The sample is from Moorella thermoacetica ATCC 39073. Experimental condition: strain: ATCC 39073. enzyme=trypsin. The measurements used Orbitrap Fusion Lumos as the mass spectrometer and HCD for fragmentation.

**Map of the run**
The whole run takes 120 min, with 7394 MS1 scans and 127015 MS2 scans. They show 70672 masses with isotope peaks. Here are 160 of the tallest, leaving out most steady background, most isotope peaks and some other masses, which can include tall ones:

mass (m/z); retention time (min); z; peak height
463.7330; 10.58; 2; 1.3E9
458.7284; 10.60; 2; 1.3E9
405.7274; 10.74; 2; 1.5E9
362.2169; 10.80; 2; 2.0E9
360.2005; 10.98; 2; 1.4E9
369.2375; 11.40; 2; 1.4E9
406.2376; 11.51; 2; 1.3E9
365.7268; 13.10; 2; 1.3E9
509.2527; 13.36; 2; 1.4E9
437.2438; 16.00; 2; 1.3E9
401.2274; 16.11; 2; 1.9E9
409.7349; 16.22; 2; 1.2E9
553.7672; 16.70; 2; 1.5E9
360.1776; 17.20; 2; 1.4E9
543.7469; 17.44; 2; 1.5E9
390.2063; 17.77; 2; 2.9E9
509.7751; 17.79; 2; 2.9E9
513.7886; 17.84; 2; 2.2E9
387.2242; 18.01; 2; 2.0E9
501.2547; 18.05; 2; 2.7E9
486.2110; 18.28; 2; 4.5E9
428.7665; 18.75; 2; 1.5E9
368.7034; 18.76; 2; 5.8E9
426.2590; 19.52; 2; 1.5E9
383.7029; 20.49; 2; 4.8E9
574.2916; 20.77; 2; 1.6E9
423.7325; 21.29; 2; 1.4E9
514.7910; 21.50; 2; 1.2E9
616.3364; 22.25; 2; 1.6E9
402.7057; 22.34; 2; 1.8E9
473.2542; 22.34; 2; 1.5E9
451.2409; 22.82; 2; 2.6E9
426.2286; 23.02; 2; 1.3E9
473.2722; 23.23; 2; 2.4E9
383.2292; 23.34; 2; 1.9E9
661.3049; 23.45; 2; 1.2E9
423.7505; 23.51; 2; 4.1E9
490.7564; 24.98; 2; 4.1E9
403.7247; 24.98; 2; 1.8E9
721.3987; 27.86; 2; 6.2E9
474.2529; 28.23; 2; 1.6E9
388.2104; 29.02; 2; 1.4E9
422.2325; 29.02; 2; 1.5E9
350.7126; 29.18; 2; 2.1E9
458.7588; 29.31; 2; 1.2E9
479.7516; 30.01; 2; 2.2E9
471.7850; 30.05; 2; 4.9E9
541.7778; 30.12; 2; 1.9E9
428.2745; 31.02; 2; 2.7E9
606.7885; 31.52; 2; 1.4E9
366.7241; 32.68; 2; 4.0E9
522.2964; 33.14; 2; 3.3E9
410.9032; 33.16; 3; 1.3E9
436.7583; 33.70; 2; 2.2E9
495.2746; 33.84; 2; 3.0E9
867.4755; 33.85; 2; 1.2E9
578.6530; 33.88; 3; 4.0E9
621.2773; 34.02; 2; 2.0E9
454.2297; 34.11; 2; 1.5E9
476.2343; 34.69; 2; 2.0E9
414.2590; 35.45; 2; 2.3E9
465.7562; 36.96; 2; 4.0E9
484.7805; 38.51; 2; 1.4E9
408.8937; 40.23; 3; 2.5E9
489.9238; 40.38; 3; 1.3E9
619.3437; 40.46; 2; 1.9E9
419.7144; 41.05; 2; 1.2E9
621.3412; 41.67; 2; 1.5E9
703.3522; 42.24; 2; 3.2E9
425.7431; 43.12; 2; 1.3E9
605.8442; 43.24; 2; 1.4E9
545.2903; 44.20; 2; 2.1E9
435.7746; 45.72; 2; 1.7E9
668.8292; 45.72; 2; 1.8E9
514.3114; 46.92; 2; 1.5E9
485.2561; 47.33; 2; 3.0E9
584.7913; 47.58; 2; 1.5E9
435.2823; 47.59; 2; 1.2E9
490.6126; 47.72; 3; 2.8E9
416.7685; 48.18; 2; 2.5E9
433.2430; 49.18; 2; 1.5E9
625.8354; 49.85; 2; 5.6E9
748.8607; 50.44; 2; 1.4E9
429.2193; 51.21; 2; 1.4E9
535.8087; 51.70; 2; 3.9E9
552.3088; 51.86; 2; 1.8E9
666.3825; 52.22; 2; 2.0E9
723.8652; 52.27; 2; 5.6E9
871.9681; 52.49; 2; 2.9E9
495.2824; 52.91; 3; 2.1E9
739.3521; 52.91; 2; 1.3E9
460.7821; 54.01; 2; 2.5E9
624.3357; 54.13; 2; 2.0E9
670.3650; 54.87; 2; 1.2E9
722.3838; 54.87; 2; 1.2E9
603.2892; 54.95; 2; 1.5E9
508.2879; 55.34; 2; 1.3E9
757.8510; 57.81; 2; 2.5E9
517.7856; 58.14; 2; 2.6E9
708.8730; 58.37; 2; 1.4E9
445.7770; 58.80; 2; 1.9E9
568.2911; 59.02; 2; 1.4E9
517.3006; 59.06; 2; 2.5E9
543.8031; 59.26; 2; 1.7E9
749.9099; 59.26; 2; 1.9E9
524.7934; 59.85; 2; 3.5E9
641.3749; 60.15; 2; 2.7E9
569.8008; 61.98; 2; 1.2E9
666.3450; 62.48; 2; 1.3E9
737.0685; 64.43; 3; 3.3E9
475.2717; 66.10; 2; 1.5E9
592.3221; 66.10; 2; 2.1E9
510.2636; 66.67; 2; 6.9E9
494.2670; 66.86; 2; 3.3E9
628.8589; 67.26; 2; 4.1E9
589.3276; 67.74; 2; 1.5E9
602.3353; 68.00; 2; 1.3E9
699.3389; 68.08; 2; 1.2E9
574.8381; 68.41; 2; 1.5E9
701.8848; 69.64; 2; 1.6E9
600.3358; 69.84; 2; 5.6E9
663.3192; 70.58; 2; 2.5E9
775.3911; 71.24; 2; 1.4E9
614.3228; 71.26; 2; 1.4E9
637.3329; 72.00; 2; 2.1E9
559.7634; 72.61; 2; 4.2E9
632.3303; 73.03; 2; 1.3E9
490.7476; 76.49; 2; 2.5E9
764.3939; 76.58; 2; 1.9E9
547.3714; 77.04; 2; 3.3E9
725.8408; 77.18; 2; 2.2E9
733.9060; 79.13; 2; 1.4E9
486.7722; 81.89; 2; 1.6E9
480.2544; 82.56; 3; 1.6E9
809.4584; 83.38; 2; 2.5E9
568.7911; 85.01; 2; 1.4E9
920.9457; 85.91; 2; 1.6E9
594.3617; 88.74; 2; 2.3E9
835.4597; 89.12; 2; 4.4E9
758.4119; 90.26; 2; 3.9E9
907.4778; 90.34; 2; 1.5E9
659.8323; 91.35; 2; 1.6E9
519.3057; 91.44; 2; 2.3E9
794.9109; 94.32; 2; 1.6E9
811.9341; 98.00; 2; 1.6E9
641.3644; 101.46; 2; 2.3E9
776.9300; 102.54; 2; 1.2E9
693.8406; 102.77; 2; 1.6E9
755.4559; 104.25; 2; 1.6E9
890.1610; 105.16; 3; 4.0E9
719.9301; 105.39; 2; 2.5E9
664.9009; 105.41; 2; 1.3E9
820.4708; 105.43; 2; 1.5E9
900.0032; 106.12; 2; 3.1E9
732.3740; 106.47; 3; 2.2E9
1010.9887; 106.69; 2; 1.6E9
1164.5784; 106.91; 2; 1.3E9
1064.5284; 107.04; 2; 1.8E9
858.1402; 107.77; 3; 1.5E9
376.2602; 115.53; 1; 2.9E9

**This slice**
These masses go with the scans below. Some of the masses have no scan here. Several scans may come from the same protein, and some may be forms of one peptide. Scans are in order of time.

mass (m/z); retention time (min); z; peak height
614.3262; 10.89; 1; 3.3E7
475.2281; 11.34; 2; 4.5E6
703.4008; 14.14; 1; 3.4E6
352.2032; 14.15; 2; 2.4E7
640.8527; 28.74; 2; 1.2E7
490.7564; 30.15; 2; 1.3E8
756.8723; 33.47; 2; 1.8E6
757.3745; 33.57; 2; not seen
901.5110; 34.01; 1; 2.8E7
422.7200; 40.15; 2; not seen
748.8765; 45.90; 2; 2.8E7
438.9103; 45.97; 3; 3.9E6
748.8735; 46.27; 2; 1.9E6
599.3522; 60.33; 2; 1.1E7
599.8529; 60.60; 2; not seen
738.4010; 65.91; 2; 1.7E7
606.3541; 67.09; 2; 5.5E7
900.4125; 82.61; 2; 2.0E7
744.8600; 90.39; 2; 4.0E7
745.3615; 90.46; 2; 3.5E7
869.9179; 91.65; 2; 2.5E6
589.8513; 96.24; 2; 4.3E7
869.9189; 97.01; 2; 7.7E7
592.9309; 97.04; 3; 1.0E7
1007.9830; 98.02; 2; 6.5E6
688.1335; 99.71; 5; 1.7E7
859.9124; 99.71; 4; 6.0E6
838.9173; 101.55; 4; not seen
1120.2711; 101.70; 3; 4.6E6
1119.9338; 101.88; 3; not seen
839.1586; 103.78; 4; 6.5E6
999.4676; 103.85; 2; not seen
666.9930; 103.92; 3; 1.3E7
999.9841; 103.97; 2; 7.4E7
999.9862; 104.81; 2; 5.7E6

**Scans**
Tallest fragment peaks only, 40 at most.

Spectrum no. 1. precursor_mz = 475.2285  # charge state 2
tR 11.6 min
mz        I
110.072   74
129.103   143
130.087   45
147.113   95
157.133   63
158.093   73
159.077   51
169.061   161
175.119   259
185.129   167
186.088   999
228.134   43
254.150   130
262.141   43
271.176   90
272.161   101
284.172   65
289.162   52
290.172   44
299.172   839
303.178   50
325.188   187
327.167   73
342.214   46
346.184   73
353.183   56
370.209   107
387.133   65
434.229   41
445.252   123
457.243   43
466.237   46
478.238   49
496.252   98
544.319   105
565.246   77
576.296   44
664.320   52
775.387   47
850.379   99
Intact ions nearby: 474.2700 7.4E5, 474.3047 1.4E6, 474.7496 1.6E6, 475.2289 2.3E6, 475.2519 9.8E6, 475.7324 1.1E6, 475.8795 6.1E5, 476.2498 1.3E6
Peak annotations:
* 129.10 = a2
* 850.38 = y8
* 147.11 = y1
* 565.25 = y5
* 664.32 = y6
* 130.09 = y1-NH3
* 262.14 = y2
Possible identities:
- VGEVSTDDK (probable, 90%)
Protein: Flp pilus assembly CpaB (Moth_0334, Q2RLM1)

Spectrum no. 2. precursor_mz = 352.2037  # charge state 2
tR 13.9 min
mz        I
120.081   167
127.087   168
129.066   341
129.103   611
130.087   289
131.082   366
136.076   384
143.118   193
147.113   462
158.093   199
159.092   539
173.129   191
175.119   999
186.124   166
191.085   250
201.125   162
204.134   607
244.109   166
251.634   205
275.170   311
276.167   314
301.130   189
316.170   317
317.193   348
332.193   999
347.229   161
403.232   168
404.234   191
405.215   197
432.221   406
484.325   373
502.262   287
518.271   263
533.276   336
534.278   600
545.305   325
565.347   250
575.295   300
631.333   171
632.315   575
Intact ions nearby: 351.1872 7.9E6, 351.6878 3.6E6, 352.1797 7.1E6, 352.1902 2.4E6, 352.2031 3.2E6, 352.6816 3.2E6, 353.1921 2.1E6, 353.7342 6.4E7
Peak annotations:
* 129.10 = y1-H2O
* 147.11 = y1
* 130.09 = y1-NH3
Possible identities:
- ATDLGVK (possible, 60%)
- anything else (possible, 40%)
Protein: Glutamine synthetase (Moth_1764, Q2RHM4), if the peptide is right

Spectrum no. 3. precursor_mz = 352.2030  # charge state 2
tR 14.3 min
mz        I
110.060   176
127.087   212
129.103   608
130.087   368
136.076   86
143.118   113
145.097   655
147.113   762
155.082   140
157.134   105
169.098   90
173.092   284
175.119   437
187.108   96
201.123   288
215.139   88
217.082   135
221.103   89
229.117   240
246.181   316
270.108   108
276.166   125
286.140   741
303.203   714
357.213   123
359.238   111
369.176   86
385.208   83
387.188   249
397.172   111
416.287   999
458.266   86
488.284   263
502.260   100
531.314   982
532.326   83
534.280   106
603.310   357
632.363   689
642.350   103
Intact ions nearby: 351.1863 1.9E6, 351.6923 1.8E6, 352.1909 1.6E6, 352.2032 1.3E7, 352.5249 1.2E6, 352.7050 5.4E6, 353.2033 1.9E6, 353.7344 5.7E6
Peak annotations:
* 416.29 = y4
* 531.31 = y5
* 147.11 = y1
* 286.14 = int(DLG)
* 303.20 = y3
* 632.36 = y6
* 145.10 = a2
* 129.10 = y1-H2O
* 130.09 = y1-NH3
* 246.18 = y2
* 201.12 = int(DL-CO)
* 173.09 = b2
* 387.19 = int(TDLG)
* 229.12 = int(DL)
* 155.08 = b2-H2O
* 217.08 = int(TD)
* 270.11 = b3-H2O
* 385.21 = int(DLGV)
Possible identities:
- ATDLGVK (confident, 99%)
Protein: Glutamine synthetase (Moth_1764, Q2RHM4)

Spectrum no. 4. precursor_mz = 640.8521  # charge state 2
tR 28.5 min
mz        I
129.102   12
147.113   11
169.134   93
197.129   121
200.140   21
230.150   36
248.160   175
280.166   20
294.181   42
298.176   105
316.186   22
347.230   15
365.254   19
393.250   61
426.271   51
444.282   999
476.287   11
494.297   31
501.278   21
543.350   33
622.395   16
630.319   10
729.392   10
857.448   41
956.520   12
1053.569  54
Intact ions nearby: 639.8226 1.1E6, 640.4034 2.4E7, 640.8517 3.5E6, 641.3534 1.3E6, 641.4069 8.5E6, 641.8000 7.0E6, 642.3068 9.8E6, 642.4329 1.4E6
Peak annotations:
* 1053.57 = y11
* 857.45 = y9
* 501.28 = y5
* 200.14 = a2
* 956.52 = y10
* 729.39 = y7
* 630.32 = y6
Possible identities:
- QVPVGAVEPGTAR (probable, 90%)
Protein: Flp pilus assembly CpaB (Moth_0334, Q2RLM1)

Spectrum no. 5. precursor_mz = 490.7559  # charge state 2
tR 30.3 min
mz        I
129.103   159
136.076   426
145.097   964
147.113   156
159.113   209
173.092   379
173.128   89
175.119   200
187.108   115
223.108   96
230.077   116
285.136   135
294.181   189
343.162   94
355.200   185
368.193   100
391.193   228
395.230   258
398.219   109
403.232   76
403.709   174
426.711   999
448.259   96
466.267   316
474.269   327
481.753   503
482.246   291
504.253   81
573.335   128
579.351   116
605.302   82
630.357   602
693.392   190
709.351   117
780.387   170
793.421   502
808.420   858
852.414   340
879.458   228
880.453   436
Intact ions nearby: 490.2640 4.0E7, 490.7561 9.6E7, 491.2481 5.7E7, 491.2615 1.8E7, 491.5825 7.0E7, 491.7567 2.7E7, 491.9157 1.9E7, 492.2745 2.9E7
Peak annotations:
* 145.10 = a2
* 808.42 = y7
* 481.75 = precursor-H2O^2+
* 173.09 = b2
* 466.27 = y4
* 482.25 = precursor-NH3^2+
* 395.23 = y3
* 879.46 = y8
* 693.39 = y6
* 294.18 = y2
* 129.10 = y1-H2O
* 147.11 = y1
* 579.35 = y5
* 230.08 = int(DN)
* 448.26 = y4-H2O
* 343.16 = int(DNI)
Possible identities:
- TADNIATFK (confident, 99%)
Protein: Glutamine synthetase (Moth_1764, Q2RHM4)
Probably co-isolated: VSYGVAVER [z=2] - y1 175.12, b2 187.11, y3 403.23, y4 474.27, y5 573.34, y6 630.36, y7 793.42, y8 880.45

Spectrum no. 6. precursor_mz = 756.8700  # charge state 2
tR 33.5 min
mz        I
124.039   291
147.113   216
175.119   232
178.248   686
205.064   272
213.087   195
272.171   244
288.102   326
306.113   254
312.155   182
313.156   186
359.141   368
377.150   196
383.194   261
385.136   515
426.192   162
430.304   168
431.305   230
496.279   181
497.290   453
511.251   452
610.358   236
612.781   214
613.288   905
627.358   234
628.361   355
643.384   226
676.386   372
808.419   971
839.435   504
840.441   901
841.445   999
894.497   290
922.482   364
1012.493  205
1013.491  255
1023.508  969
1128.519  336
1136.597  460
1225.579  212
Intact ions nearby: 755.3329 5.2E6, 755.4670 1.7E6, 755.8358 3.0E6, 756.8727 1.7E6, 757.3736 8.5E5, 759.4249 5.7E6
Peak annotations:
* 808.42 = y7
* 1023.51 = y9
* 1136.60 = y10
* 511.25 = y4
* 359.14 = b4-H2O
* 288.10 = b3-H2O
* 205.06 = b2
* 306.11 = b3
* 147.11 = y1
* 377.15 = b4
Possible identities:
- GM[+15.9949]TAITNPTVNSYK (confident, 99%)
Protein: Glutamine synthetase (Moth_1764, Q2RHM4)

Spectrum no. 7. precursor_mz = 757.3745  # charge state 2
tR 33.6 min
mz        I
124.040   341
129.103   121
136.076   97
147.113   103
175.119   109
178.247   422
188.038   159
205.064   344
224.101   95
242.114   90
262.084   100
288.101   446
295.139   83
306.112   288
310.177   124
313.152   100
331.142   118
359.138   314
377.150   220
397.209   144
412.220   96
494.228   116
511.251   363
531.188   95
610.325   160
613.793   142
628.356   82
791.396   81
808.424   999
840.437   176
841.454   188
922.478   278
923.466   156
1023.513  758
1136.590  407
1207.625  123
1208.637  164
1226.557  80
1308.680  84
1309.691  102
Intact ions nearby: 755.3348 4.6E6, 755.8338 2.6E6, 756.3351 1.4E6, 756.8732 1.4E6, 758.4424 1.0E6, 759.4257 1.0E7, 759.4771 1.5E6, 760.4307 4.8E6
Peak annotations:
* 808.42 = y7
* 1023.51 = y9
* 288.10 = b3-H2O
* 1136.59 = y10
* 511.25 = y4
* 205.06 = b2
* 359.14 = b4-H2O
* 306.11 = b3
* 377.15 = b4
* 1208.64 = y11 M+1
* 610.33 = y5
* 397.21 = y3
* 310.18 = y2
* 1207.63 = y11
* 129.10 = y1-H2O
* 494.23 = y4-NH3
* 147.11 = y1
* 1309.69 = y12 M+1
* 313.15 = b4-CH4SO
* 136.08 = imm(Y)
* 412.22 = int(NPTV)
* 242.11 = b3-CH4SO
* 1308.68 = y12
* 791.40 = y7-NH3
Possible identities:
- GM[+15.9949]TAITNPTVNSYK at M+1 (confident, 99%)
Protein: Glutamine synthetase (Moth_1764, Q2RHM4)

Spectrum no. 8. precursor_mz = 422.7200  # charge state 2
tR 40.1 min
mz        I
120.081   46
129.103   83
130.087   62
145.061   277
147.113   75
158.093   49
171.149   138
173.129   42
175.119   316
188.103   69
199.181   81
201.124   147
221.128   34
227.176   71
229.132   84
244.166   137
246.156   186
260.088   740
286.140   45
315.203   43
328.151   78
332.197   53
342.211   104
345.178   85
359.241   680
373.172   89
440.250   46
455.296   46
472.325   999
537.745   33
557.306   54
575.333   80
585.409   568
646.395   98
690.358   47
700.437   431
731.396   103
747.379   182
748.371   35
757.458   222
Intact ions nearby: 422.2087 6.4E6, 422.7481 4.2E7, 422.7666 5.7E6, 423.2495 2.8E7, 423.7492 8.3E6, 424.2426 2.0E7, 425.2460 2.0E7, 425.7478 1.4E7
Peak annotations:
* 175.12 = y1
* 747.38 = y6
* 575.33 = y4
* 158.09 = y1-NH3
* 690.36 = y5
Possible identities:
- PGDLTWR (probable, 85%)
- anything else (unlikely, 15%)
Protein: Flp pilus assembly CpaB (Moth_0334, Q2RLM1)

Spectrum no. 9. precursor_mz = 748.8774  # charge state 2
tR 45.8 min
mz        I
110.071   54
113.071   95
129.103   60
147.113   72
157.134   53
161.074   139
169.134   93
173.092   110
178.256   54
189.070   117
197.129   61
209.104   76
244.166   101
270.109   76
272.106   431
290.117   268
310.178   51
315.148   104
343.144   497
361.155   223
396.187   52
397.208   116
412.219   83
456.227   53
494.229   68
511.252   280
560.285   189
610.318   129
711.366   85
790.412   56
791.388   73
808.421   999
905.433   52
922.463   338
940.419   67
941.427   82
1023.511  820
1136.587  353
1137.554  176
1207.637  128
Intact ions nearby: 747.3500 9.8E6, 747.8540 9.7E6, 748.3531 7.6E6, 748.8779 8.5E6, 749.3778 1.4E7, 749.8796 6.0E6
Compared with scan 6, the neutral mass is about 15.99 Da lighter. The peaks in common include that scan's y1, y4, y7, y9 and y10.
Peak annotations:
* 808.42 = y7
* 1023.51 = y9
* 343.14 = b4-H2O
* 272.11 = b3-H2O
* 1136.59 = y10
* 922.46 = y8
* 511.25 = y4
* 290.12 = b3
* 361.16 = b4
* 560.29 = y10-NH3^2+
* 161.07 = a2
* 610.32 = y5
* 1207.64 = y11
* 189.07 = b2
* 397.21 = y3
* 173.09 = int(TA)
* 711.37 = y6
* 412.22 = int(NPTV)
* 791.39 = y7-NH3
* 147.11 = y1
* 494.23 = y4-NH3
* 129.10 = y1-H2O
* 790.41 = y7-H2O
* 456.23 = b5-H2O
* 905.43 = y8-NH3
* 310.18 = y2
Possible identities:
- GMTAITNPTVNSYK (confident, 99%)
Protein: Glutamine synthetase (Moth_1764, Q2RHM4)

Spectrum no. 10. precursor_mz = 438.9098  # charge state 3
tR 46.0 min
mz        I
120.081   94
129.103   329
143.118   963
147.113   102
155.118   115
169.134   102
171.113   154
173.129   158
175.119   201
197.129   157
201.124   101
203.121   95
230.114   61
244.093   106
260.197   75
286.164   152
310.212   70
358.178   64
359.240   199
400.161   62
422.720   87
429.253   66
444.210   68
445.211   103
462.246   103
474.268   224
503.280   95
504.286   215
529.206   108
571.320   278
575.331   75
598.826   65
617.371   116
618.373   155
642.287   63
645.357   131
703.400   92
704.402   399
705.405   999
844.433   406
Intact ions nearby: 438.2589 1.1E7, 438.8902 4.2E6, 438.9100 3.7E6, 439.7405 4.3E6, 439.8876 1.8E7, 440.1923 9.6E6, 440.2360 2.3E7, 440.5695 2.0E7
Peak annotations:
* 844.43 = y7
* 175.12 = y1
* 462.25 = y3
* 422.72 = y7^2+
* 575.33 = y4
* 598.83 = y10-NH3^2+
* 230.11 = b2
Possible identities:
- TQIKPGDLTWR (confident, 99%)
Protein: Flp pilus assembly CpaB (Moth_0334, Q2RLM1)

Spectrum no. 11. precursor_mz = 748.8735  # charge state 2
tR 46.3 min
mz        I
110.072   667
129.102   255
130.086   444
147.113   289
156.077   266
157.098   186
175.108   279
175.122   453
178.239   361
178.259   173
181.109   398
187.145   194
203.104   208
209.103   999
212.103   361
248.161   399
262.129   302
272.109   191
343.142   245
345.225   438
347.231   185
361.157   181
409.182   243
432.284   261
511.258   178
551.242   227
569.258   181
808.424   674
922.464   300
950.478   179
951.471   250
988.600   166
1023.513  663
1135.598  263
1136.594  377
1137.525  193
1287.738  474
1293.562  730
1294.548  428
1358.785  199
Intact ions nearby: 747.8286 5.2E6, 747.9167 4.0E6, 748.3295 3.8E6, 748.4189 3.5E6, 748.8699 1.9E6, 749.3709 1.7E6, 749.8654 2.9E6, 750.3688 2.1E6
The same precursor as scan 9. Shared peaks include scan 9's b4, y1, y4, y7, y8, y9 and y10.
Peak annotations:
* 808.42 = y7
* 1023.51 = y9
* 130.09 = y1-NH3
* 1136.59 = y10
* 922.46 = y8
* 147.11 = y1
* 129.10 = y1-H2O
* 343.14 = b4-H2O
* 272.11 = b3-H2O
* 361.16 = b4
* 511.26 = y4
Possible identities:
- GMTAITNPTVNSYK (probable, 90%)
Protein: Glutamine synthetase (Moth_1764, Q2RHM4)

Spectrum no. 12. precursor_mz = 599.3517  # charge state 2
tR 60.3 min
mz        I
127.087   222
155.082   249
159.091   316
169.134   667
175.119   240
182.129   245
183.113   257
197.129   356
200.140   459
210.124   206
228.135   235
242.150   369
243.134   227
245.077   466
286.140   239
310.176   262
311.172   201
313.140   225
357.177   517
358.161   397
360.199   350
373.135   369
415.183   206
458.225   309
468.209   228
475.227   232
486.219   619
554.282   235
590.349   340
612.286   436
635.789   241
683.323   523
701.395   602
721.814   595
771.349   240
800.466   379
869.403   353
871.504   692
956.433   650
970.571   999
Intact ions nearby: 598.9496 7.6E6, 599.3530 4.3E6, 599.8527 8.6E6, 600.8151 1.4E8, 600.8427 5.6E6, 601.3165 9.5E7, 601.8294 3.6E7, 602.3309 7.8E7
Peak annotations:
* 970.57 = y9
* 871.50 = y8
* 701.40 = y6
* 200.14 = a2
* 800.47 = y7
* 590.35 = precursor-H2O^2+
* 310.18 = b3-NH3
* 175.12 = y1
* 228.14 = b2
* 210.12 = b2-H2O
Possible identities:
- QVVAVNIDLAR (confident, 99%)
Protein: Flp pilus assembly CpaB (Moth_0334, Q2RLM1)

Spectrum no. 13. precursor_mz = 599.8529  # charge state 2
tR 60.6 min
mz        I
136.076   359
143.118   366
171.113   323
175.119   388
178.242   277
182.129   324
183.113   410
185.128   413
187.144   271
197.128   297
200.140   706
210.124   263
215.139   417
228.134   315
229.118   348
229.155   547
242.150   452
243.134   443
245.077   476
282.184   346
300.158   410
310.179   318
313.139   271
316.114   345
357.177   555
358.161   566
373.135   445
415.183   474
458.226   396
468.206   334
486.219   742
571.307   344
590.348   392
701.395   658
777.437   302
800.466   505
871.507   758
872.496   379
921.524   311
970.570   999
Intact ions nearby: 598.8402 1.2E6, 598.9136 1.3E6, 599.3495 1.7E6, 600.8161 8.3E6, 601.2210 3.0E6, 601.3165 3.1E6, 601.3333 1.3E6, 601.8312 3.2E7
Peak annotations:
* 970.57 = y9
* 871.51 = y8
* 200.14 = a2
* 701.40 = y6
* 800.47 = y7
* 300.16 = int(DLA)
* 590.35 = precursor-H2O^2+
* 175.12 = y1
* 310.18 = b3-NH3
* 228.13 = b2
* 210.12 = b2-H2O
Possible identities:
- QVVAVNIDLAR at M+1 (confident, 99%)
Protein: Flp pilus assembly CpaB (Moth_0334, Q2RLM1)

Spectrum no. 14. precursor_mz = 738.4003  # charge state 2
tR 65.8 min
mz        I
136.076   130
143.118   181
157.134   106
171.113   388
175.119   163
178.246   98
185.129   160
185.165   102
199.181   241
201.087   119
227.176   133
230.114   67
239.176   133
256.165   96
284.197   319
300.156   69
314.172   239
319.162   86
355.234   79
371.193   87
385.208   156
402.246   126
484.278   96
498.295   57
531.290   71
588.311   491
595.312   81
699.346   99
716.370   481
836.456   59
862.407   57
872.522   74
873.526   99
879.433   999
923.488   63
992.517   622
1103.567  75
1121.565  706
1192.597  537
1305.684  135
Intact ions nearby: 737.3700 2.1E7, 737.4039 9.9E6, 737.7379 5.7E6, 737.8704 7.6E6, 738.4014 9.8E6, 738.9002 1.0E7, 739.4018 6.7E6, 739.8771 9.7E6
Peak annotations:
* 879.43 = y7
* 1121.57 = y9
* 992.52 = y8
* 1192.60 = y10
* 588.31 = y5
* 716.37 = y6
* 171.11 = b2
* 284.20 = b3
* 314.17 = int(LAE)
* 143.12 = a2
* 175.12 = y1
* 185.13 = int(AL)
* 385.21 = int(ALAE)
* 1305.68 = y11
* 136.08 = imm(Y)
* 402.25 = y3
* 201.09 = int(AE)
* 157.13 = int(AL-CO)
* 699.35 = y6-NH3
* 256.17 = int(ALA)
* 484.28 = b5
* 355.23 = b4
* 531.29 = y4
* 862.41 = y7-NH3
Possible identities:
- VALAELYQGEQVR (confident, 99%)
Protein: Flp pilus assembly CpaB (Moth_0334, Q2RLM1)

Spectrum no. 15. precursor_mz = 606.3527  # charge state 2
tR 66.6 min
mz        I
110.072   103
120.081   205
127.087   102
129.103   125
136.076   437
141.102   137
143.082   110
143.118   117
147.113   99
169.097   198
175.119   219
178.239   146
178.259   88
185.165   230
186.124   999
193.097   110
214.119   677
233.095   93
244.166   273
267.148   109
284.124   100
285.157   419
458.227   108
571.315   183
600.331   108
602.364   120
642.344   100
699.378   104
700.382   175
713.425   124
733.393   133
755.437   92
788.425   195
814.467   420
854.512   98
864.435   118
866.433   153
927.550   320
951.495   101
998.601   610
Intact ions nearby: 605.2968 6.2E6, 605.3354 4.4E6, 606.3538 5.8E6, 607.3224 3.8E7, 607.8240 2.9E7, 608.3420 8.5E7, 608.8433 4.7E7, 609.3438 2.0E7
Peak annotations:
* 186.12 = a2
* 214.12 = b2
* 998.60 = y9
* 814.47 = y7
* 285.16 = b3
* 927.55 = y8
* 244.17 = y2
* 129.10 = y1-H2O
* 713.43 = y6
* 267.15 = b3-H2O
* 458.23 = int(TLDQ)
* 600.33 = y5
* 147.11 = y1
Possible identities:
- NVAITLDQLPK (confident, 99%)
Protein: Glutamine synthetase (Moth_1764, Q2RHM4)

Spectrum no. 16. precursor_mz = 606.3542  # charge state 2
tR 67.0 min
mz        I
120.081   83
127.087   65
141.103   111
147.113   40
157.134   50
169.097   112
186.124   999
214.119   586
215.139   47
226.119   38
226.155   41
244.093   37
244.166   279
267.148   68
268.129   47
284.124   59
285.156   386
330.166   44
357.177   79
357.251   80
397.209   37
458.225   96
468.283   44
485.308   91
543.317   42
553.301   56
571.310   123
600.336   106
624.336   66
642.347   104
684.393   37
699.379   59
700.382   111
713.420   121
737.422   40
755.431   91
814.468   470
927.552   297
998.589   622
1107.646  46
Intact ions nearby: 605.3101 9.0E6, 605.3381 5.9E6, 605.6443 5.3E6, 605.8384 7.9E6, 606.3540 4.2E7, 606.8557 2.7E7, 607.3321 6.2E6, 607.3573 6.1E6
The same precursor as scan 15 and at about the same time. The peaks in common include scan 15's b3, y1, y2, y5, y6, y7, y8 and y9.
Peak annotations:
* 186.12 = a2
* 998.59 = y9
* 214.12 = b2
* 814.47 = y7
* 285.16 = b3
* 927.55 = y8
* 244.17 = y2
* 713.42 = y6
* 600.34 = y5
* 458.23 = int(TLDQ)
* 485.31 = y4
* 357.25 = y3
* 357.18 = int(LDQ)
* 267.15 = b3-H2O
* 215.14 = int(IT)
* 268.13 = b3-NH3
* 468.28 = y4-NH3
* 330.17 = int(TLD)
* 226.16 = y2-H2O
* 147.11 = y1
* 244.09 = int(DQ)
Possible identities:
- NVAITLDQLPK (confident, 99%)
Protein: Glutamine synthetase (Moth_1764, Q2RHM4)

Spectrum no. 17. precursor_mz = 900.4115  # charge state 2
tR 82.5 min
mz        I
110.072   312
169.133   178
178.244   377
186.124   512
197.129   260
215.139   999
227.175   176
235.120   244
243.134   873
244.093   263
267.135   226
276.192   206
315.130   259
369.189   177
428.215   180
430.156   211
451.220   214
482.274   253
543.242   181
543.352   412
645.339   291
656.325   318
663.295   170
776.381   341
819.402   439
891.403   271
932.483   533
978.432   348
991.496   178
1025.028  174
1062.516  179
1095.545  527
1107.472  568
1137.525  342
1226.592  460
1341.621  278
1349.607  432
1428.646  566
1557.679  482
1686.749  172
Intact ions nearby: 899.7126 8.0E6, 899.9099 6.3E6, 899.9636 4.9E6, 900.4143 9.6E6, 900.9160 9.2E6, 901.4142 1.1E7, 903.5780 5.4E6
Peak annotations:
* 215.14 = a2
* 243.13 = b2
* 1428.65 = y12
* 932.48 = y8
* 1095.55 = y9
* 1557.68 = y13
* 1226.59 = y10
* 819.40 = y7
* 1349.61 = b11
* 1137.53 = b9
* 1341.62 = y11
* 891.40 = precursor-H2O^2+
* 482.27 = int(LRPD)
* 267.14 = y2
* 451.22 = y4
* 369.19 = int(RPD)
* 1686.75 = y14
* 663.30 = y6
Possible identities:
- IEESDMYLRPDPSTF (confident, 99%)
Protein: Glutamine synthetase (Moth_1764, Q2RHM4)

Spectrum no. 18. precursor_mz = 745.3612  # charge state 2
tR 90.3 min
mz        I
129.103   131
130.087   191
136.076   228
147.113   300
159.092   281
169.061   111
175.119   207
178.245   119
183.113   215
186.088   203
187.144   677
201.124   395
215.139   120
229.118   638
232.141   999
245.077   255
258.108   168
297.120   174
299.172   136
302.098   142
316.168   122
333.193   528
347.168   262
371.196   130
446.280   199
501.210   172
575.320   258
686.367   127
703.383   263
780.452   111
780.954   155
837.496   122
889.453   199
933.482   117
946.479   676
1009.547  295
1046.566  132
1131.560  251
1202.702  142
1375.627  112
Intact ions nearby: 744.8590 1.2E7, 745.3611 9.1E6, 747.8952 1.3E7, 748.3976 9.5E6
Peak annotations:
* 946.48 = y7
* 229.12 = b2
* 333.19 = y2
* 201.12 = a2
* 147.11 = y1
* 159.09 = imm(W)
* 703.38 = y5
* 575.32 = y4
* 245.08 = int(DE)
* 1131.56 = y9
* 186.09 = int(GQ)
* 446.28 = y3
* 889.45 = y6
* 130.09 = y1-NH3
* 501.21 = int(GWQE)
* 258.11 = int(QE)
* 302.10 = int(DEG)
* 129.10 = y1-H2O
* 371.20 = int(QEL)
* 316.17 = y2-NH3
* 1375.63 = y11
Possible identities:
- LDEGQGWQELWK at M+1 (confident, 99%)
Protein: DUF2273 domain-containing protein (Maut_01817, A0AAC9MV15, Neomoorella thermoacetica)

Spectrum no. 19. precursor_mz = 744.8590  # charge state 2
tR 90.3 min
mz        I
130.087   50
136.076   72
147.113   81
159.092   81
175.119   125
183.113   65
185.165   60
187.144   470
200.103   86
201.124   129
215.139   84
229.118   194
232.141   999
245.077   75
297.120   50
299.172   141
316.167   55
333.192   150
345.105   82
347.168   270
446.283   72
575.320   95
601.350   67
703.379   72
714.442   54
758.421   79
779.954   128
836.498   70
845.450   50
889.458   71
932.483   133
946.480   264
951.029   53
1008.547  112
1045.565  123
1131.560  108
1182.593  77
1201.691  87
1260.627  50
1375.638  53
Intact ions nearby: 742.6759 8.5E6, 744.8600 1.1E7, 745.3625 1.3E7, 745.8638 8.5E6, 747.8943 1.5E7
Peak annotations:
* 946.48 = y7
* 229.12 = b2
* 333.19 = y2
* 201.12 = a2
* 1131.56 = y9
* 575.32 = y4
* 147.11 = y1
* 159.09 = imm(W)
* 703.38 = y5
* 889.46 = y6
* 316.17 = y2-NH3
* 1375.64 = y11
* 130.09 = y1-NH3
Possible identities:
- LDEGQGWQELWK (confident, 99%)
Protein: DUF2273 domain-containing protein (Maut_01817, A0AAC9MV15, Neomoorella thermoacetica)

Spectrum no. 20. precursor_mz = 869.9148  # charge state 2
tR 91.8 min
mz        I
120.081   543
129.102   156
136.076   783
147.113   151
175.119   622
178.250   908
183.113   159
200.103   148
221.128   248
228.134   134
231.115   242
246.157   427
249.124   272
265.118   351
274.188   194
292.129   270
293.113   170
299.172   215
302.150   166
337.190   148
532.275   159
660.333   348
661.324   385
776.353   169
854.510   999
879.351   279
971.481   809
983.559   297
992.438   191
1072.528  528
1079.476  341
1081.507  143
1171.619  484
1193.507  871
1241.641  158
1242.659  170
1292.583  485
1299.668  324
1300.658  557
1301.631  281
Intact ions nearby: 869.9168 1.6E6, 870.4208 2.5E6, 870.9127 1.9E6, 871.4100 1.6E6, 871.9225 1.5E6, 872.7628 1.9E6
Peak annotations:
* 971.48 = y9
* 136.08 = imm(Y)
* 175.12 = y1
* 120.08 = imm(F)
* 1072.53 = y10
* 246.16 = y2
* 660.33 = y6
* 292.13 = b3
Possible identities:
- AGYFDLTPVDLGEDAR (probable, 90%)
Protein: Glutamine synthetase (Moth_1764, Q2RHM4)
Probably co-isolated: EYFGAGMEPEVAAIVR [z=2] - y2 274.19, b2 293.11, y8 854.51, y9 983.56, y11 1171.62, y12 1242.66, y13 1299.67

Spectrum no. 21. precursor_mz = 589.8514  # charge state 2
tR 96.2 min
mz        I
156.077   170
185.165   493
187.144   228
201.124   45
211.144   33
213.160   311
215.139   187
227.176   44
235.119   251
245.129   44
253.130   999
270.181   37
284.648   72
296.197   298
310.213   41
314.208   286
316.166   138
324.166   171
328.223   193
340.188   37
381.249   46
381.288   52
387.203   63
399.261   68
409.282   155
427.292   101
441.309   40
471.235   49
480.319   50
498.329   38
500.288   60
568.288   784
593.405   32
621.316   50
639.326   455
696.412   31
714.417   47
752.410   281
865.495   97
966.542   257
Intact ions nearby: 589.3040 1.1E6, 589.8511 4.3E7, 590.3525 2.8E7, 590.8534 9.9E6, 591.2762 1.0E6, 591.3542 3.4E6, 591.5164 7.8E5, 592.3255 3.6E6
Peak annotations:
* 296.20 = b3-H2O
* 314.21 = b3
* 752.41 = y7
* 409.28 = b4-H2O
* 427.29 = b4
* 865.50 = y8
* 480.32 = b5-H2O
* 714.42 = b7-H2O
* 227.18 = b2
* 498.33 = b5
Possible identities:
- LISIASFSKGR (unlikely, 20%)
- LIISASFSKGR (unlikely, 20%)
- anything else (possible, 60%)
These differ by one swap of neighbours.

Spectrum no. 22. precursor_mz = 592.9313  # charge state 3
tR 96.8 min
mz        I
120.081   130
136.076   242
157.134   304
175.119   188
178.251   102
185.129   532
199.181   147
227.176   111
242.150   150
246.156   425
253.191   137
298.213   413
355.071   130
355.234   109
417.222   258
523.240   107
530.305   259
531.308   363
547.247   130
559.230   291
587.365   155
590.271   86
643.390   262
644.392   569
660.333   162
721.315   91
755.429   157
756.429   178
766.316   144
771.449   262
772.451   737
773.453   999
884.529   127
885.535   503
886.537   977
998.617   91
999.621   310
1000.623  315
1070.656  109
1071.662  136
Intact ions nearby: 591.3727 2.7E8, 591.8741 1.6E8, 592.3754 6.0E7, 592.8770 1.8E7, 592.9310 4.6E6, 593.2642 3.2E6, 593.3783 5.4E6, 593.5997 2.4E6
Peak annotations:
* 246.16 = y2
* 136.08 = imm(Y)
* 175.12 = y1
* 660.33 = y6
* 120.08 = imm(F)
* 547.25 = y5
Possible identities:
- AGYFDLTPVDLGEDAR and a calcium ion in place of two protons (+37.947 Da), position not fixed by the fragments (possible, 40%)
- anything else (possible, 60%)
Protein: Glutamine synthetase (Moth_1764, Q2RHM4), if the peptide is right

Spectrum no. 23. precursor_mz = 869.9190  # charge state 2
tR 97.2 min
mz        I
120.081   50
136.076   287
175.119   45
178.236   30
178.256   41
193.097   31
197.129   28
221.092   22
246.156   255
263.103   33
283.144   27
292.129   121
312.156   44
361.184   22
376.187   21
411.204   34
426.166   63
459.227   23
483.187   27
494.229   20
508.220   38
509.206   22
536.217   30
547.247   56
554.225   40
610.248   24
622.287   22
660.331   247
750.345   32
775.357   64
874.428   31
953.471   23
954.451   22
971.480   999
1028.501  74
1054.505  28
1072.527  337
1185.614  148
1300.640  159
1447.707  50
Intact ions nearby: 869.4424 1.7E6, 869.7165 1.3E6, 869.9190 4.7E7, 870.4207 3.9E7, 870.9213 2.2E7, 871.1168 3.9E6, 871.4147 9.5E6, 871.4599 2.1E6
The same precursor as scan 20, but 5 min later. Shared peaks include that scan's b3, y1, y2, y6, y9 and y10.
Peak annotations:
* 971.48 = y9
* 1072.53 = y10
* 136.08 = imm(Y)
* 246.16 = y2
* 660.33 = y6
* 1300.64 = y12
* 1185.61 = y11
* 292.13 = b3
* 775.36 = y7
* 426.17 = int(YFD)
* 547.25 = y5
* 120.08 = imm(F)
* 1447.71 = y13
* 175.12 = y1
* 312.16 = int(PVD)
* 554.23 = b5
* 263.10 = int(FD)
* 750.35 = b7-H2O
* 874.43 = y8
* 193.10 = int(GY-CO)
* 536.22 = b5-H2O
* 197.13 = int(PV)
* 483.19 = int(GYFD)
* 953.47 = y9-H2O
* 954.45 = y9-NH3
* 361.18 = y3
* 221.09 = int(GY)
* 376.19 = int(FDL)
Possible identities:
- AGYFDLTPVDLGEDAR (confident, 99%)
Protein: Glutamine synthetase (Moth_1764, Q2RHM4)

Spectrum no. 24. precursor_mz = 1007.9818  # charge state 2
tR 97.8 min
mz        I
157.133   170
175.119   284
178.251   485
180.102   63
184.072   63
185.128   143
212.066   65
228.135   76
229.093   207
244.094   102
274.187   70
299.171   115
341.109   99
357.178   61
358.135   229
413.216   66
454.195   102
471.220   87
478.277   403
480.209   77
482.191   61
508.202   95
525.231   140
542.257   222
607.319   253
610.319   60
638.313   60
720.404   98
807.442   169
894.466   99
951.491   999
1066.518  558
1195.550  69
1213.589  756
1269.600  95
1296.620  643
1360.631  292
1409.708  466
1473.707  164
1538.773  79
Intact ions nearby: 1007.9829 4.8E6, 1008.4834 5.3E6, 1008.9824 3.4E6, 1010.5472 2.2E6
Peak annotations:
* 951.49 = y9
* 1213.59 = y11
* 1296.62 = y12-CH4SO
* 1066.52 = y10
* 1409.71 = y13-CH4SO
* 478.28 = y4
* 1360.63 = y12
* 175.12 = y1
* 607.32 = y5
* 358.14 = int(NNE)
* 542.26 = b5
* 229.09 = int(NN)
* 157.13 = a2
* 807.44 = y7
* 1473.71 = y13
* 185.13 = b2
* 525.23 = b5-NH3
* 299.17 = b3
* 244.09 = int(NE)
* 894.47 = y8
* 720.40 = y6
* 471.22 = int(LNNE)
* 228.14 = int(LN)
* 274.19 = y2
* 413.22 = b4
* 357.18 = int(NEL)
* 638.31 = b6-NH3
Possible identities:
- ALNNELM[+15.9949]FDGSSIEGFVR (confident, 99%)
Protein: Glutamine synthetase (Moth_1764, Q2RHM4)

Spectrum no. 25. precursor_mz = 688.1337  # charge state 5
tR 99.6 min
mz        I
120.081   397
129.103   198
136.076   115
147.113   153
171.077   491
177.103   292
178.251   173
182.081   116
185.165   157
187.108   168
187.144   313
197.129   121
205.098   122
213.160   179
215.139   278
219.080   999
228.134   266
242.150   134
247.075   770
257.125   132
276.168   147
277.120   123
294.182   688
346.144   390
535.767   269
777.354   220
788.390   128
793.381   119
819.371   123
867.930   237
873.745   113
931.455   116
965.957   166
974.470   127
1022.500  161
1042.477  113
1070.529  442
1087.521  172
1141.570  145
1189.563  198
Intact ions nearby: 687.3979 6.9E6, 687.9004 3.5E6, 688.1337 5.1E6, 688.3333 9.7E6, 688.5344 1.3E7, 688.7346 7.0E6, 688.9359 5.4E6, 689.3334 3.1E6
Peak annotations:
* 219.08 = a2
* 247.08 = b2
* 294.18 = y2
* 1070.53 = y9
* 120.08 = imm(F)
* 346.14 = b3
* 187.14 = int(LT-CO)
* 177.10 = int(GF-CO)
* 215.14 = int(LT)
* 535.77 = y9^2+
* 129.10 = y1-H2O
* 213.16 = int(VL)
* 965.96 = b17^2+
* 1022.50 = y18^2+
* 185.17 = int(VL-CO)
* 147.11 = y1
* 276.17 = y2-H2O
* 1141.57 = y10
* 242.15 = int(LQ)
* 257.13 = int(QQ)
* 788.39 = y6
* 277.12 = int(FE)
* 205.10 = int(GF)
* 197.13 = int(LT-H2O)
Possible identities:
- DMVLTLQQMGFEIEASHHEVAPGQHEIDFK (probable, 90%)
Protein: Glutamine synthetase (Moth_1764, Q2RHM4)

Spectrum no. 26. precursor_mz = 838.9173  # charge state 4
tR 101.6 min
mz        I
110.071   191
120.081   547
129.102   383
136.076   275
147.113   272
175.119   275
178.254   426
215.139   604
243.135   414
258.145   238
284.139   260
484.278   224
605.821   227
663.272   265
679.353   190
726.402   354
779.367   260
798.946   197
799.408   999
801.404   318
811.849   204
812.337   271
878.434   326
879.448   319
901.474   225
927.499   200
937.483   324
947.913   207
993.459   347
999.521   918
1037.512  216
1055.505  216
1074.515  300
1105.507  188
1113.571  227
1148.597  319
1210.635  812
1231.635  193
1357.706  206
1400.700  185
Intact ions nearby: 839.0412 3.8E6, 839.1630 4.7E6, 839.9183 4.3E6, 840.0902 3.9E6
Peak annotations:
* 799.41 = y8
* 1210.64 = y11
* 215.14 = a2
* 120.08 = imm(F)
* 243.14 = b2
* 136.08 = imm(Y)
* 175.12 = y1
* 284.14 = int(PW)
* 605.82 = y11^2+
* 901.47 = y16-H2O^2+
* 1037.51 = y27^3+
* 1357.71 = y12
* 927.50 = y9
* 679.35 = y12^2+
Possible identities:
- IEESDMYLRPDPSTFTIFPWKPNGDAVAR (probable, 90%)
Protein: Glutamine synthetase (Moth_1764, Q2RHM4)

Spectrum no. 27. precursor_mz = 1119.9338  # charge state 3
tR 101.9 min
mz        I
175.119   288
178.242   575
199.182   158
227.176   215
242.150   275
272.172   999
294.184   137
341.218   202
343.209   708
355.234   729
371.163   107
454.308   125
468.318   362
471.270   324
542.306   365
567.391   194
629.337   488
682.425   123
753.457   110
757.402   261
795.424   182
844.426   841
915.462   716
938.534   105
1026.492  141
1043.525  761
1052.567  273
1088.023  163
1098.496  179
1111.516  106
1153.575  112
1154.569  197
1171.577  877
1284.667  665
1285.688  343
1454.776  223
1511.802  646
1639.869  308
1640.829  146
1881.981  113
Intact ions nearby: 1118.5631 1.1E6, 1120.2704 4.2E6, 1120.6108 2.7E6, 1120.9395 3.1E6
Peak annotations:
* 272.17 = y2
* 1171.58 = y11
* 844.43 = y8
* 1043.53 = y10
* 355.23 = b3
* 915.46 = y9
* 343.21 = y3
* 1284.67 = y12
* 1511.80 = y15
* 629.34 = y6
* 542.31 = y5
* 468.32 = b4
* 471.27 = y4
* 1639.87 = y16
* 175.12 = y1
* 242.15 = int(LQ)
* 1052.57 = b10
* 757.40 = y7
* 1454.78 = y14
* 227.18 = b2
* 341.22 = int(QLV)
* 1154.57 = y11-NH3
* 567.39 = b5
* 199.18 = a2
* 1026.49 = y10-NH3
* 682.43 = b6
* 1881.98 = y18
* 1153.58 = y11-H2O
* 753.46 = b7
* 938.53 = b9
Possible identities:
- LLQLVDAQGNPITLNQQGGLLQQASQSAQAPR (confident, 99%)
Protein: Flp pilus assembly CpaB (Moth_0334, Q2RLM1)

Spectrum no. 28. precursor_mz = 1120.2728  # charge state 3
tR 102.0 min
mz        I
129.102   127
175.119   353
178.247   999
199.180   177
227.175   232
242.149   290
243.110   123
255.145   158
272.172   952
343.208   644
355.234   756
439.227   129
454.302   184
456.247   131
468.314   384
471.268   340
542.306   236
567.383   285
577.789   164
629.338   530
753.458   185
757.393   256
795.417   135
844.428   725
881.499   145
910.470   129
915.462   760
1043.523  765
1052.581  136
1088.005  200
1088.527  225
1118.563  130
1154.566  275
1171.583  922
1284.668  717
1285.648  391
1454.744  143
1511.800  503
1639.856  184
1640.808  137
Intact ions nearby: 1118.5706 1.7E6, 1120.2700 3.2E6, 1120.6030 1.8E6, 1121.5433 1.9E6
Peak annotations:
* 272.17 = y2
* 1171.58 = y11
* 1043.52 = y10
* 915.46 = y9
* 355.23 = b3
* 844.43 = y8
* 1284.67 = y12
* 343.21 = y3
* 629.34 = y6
* 1511.80 = y15
* 468.31 = b4
* 175.12 = y1
* 471.27 = y4
* 242.15 = int(LQ)
* 567.38 = b5
* 1154.57 = y11-NH3
* 757.39 = y7
* 542.31 = y5
* 227.18 = b2
* 753.46 = b7
* 1639.86 = y16
* 454.30 = int(LQLV)
* 199.18 = a2
* 577.79 = y11-NH3^2+
* 255.15 = y2-NH3
* 881.50 = b8
* 1052.58 = b10
* 456.25 = int(QLVD)
* 243.11 = int(NQ)
Possible identities:
- LLQLVDAQGNPITLNQQGGLLQQASQSAQAPR at M+1 (probable, 95%)
Protein: Flp pilus assembly CpaB (Moth_0334, Q2RLM1)

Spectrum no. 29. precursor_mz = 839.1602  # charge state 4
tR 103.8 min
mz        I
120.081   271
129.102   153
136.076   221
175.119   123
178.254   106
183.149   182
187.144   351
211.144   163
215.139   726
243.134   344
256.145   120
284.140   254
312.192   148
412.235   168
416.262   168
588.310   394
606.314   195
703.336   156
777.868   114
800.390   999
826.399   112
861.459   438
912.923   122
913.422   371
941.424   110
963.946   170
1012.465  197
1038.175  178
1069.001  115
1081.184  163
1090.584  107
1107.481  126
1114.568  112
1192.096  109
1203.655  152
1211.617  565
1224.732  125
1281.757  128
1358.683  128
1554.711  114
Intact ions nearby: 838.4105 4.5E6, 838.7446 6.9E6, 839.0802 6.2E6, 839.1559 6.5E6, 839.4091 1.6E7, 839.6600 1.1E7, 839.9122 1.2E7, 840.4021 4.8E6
Against scan 26, the neutral mass is about 0.97 Da heavier. Recurring here: that scan's b2 and y1. Shifted by that mass, divided by the ion's charge: that scan's y8 to 800.39, y11 to 1211.62, y11^2+ to 606.31, y12 to 1358.68.
Peak annotations:
* 800.39 = y8
* 215.14 = a2
* 1211.62 = y11
* 588.31 = y6
* 243.13 = b2
* 120.08 = imm(F)
* 284.14 = int(PW)
* 136.08 = imm(Y)
* 606.31 = y11^2+
* 412.24 = int(PWK)
* 416.26 = y4
* 703.34 = y7
* 1358.68 = y12
* 175.12 = y1
* 256.15 = int(PW-CO)
* 1114.57 = y10
Possible identities:
- IEESDMYLRPDPSTFTIFPWKPN[+0.9840]GDAVAR (probable, 90%)
Protein: Glutamine synthetase (Moth_1764, Q2RHM4)

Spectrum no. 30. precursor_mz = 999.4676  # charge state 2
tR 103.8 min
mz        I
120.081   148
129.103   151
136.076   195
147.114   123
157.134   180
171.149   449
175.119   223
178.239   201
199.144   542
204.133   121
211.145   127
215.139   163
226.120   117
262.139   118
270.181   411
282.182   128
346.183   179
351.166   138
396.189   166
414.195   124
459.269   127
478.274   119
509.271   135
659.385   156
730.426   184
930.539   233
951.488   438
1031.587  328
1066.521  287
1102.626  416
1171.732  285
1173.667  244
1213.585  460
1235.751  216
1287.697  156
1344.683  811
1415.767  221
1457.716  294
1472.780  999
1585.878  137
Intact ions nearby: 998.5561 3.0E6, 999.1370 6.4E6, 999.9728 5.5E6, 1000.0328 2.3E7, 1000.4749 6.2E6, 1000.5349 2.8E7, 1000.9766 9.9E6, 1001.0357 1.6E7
Peak annotations:
* 1213.59 = y11
* 951.49 = y9
* 1066.52 = y10
* 175.12 = y1
* 157.13 = a2
* 396.19 = b4
* 120.08 = imm(F)
* 478.27 = y4
Possible identities:
- ALNN[-17.0265]ELM[+15.9949]FDGSSIEGFVR (unlikely, 20%)
- ALN[-17.0265]NELM[+15.9949]FDGSSIEGFVR (unlikely, 20%)
- anything else (possible, 60%)
The site of the modification is ambiguous.
Protein: Glutamine synthetase (Moth_1764, Q2RHM4), if the peptide is right

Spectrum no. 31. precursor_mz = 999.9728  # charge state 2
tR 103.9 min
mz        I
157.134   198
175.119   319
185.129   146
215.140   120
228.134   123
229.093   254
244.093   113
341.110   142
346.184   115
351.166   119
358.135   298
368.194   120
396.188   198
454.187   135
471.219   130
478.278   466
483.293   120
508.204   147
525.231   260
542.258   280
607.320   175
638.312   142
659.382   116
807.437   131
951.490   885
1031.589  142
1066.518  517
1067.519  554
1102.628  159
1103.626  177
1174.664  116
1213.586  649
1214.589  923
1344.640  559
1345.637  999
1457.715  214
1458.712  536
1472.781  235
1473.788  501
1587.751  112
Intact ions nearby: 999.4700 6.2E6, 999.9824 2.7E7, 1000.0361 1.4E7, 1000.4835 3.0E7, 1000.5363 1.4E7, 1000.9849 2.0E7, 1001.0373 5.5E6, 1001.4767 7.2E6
Compared with scan 24, the neutral mass is about 16.02 Da lighter. Recurring here: that scan's b5, y1, y4, y5, y7, y9, y10 and y11. Moved by the same mass: scan 24's y13 to 1457.72.
Peak annotations:
* 1214.59 = y11 M+1
* 951.49 = y9
* 1213.59 = y11
* 1067.52 = y10 M+1
* 1066.52 = y10
* 478.28 = y4
* 175.12 = y1
* 358.14 = int(NNE)
* 542.26 = b5
* 525.23 = b5-NH3
* 229.09 = int(NN)
* 1457.72 = y13
* 157.13 = a2
* 396.19 = b4-NH3
* 607.32 = y5
* 185.13 = b2
* 638.31 = b6-NH3
* 807.44 = y7
* 471.22 = int(LNNE)
* 228.13 = int(LN)
* 244.09 = int(NE)
Possible identities:
- ALNNELMFDGSSIEGFVR (probable, 90%)
Protein: Glutamine synthetase (Moth_1764, Q2RHM4)

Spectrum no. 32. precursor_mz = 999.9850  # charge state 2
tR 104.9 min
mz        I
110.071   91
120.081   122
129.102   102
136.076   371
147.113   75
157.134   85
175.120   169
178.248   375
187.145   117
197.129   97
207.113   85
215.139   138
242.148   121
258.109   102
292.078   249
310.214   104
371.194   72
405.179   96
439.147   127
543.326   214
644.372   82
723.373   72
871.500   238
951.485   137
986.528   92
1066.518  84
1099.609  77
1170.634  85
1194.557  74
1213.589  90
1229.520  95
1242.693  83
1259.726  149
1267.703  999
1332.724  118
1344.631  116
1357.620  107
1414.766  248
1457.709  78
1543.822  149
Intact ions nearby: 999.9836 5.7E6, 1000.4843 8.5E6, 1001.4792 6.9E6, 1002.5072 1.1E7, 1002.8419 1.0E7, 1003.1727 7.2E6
The same precursor as scan 31. The peaks in common include scan 31's y1, y9, y10, y11 and y13.
Peak annotations:
* 175.12 = y1
* 951.49 = y9
* 120.08 = imm(F)
* 1344.63 = y12
* 1213.59 = y11
* 157.13 = a2
* 1066.52 = y10
* 1457.71 = y13
Possible identities:
- ALNNELMFDGSSIEGFVR (probable, 90%)
Protein: Glutamine synthetase (Moth_1764, Q2RHM4)

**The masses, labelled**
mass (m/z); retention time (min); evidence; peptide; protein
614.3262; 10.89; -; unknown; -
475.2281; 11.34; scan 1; VGEVSTDDK; Flp pilus assembly CpaB (Q2RLM1)
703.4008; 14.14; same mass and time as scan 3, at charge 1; ATDLGVK; Glutamine synthetase (Q2RHM4)
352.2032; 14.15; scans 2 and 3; ATDLGVK; Glutamine synthetase (Q2RHM4)
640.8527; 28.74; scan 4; QVPVGAVEPGTAR; Flp pilus assembly CpaB (Q2RLM1)
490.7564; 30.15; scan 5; TADNIATFK; Glutamine synthetase (Q2RHM4)
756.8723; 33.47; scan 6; GM[+15.9949]TAITNPTVNSYK; Glutamine synthetase (Q2RHM4)
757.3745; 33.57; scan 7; GM[+15.9949]TAITNPTVNSYK at M+1; Glutamine synthetase (Q2RHM4)
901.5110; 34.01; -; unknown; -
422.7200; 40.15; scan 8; PGDLTWR; Flp pilus assembly CpaB (Q2RLM1)
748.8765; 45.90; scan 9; GMTAITNPTVNSYK; Glutamine synthetase (Q2RHM4)
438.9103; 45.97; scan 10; TQIKPGDLTWR; Flp pilus assembly CpaB (Q2RLM1)
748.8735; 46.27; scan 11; GMTAITNPTVNSYK; Glutamine synthetase (Q2RHM4)
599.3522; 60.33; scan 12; QVVAVNIDLAR; Flp pilus assembly CpaB (Q2RLM1)
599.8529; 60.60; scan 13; QVVAVNIDLAR at M+1; Flp pilus assembly CpaB (Q2RLM1)
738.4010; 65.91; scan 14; VALAELYQGEQVR; Flp pilus assembly CpaB (Q2RLM1)
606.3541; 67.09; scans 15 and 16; NVAITLDQLPK; Glutamine synthetase (Q2RHM4)
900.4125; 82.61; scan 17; IEESDMYLRPDPSTF; Glutamine synthetase (Q2RHM4)
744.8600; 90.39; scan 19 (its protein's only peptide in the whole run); LDEGQGWQELWK; DUF2273 domain-containing protein (A0AAC9MV15) (rests on one peptide)
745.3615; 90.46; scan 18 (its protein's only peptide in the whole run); LDEGQGWQELWK at M+1; DUF2273 domain-containing protein (A0AAC9MV15) (rests on one peptide)
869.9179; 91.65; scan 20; AGYFDLTPVDLGEDAR; Glutamine synthetase (Q2RHM4)
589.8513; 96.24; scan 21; LISIASFSKGR (only a guess); -
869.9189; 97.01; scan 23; AGYFDLTPVDLGEDAR; Glutamine synthetase (Q2RHM4)
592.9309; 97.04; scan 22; AGYFDLTPVDLGEDAR with a calcium ion in place of two protons (+37.947 Da); the site is not settled (only a guess); Glutamine synthetase (Q2RHM4), if the peptide is right
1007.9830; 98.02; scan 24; ALNNELM[+15.9949]FDGSSIEGFVR; Glutamine synthetase (Q2RHM4)
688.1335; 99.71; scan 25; DMVLTLQQMGFEIEASHHEVAPGQHEIDFK; Glutamine synthetase (Q2RHM4)
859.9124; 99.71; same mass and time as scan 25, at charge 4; DMVLTLQQMGFEIEASHHEVAPGQHEIDFK; Glutamine synthetase (Q2RHM4)
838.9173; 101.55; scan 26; IEESDMYLRPDPSTFTIFPWKPNGDAVAR; Glutamine synthetase (Q2RHM4)
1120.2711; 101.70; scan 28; LLQLVDAQGNPITLNQQGGLLQQASQSAQAPR at M+1; Flp pilus assembly CpaB (Q2RLM1)
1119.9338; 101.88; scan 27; LLQLVDAQGNPITLNQQGGLLQQASQSAQAPR; Flp pilus assembly CpaB (Q2RLM1)
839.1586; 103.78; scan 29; IEESDMYLRPDPSTFTIFPWKPN[+0.9840]GDAVAR; Glutamine synthetase (Q2RHM4)
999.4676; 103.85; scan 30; ALNN[-17.0265]ELM[+15.9949]FDGSSIEGFVR (only a guess); Glutamine synthetase (Q2RHM4), if the peptide is right
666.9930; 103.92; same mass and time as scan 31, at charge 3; ALNNELMFDGSSIEGFVR; Glutamine synthetase (Q2RHM4)
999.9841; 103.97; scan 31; ALNNELMFDGSSIEGFVR; Glutamine synthetase (Q2RHM4)
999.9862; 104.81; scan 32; ALNNELMFDGSSIEGFVR; Glutamine synthetase (Q2RHM4)

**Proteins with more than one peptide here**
- Scans 1, 4, 8, 10, 12, 13, 14, 27 and 28: 7 peptides of Flp pilus assembly CpaB (Moth_0334, Q2RLM1). These scans cover residues 62-85, 94-106, 110-129 and 162-193 of its 229 residues.
- Scans 3, 5, 6, 7, 9, 11, 15, 16, 17, 20, 23, 24, 25, 26, 29, 31 and 32: 9 peptides of Glutamine synthetase (Moth_1764, Q2RHM4). These scans cover residues 12-18, 33-90, 152-167, 169-198, 205-213 and 282-295 of its 442 residues. Scans 2, 22 and 30 may belong here too.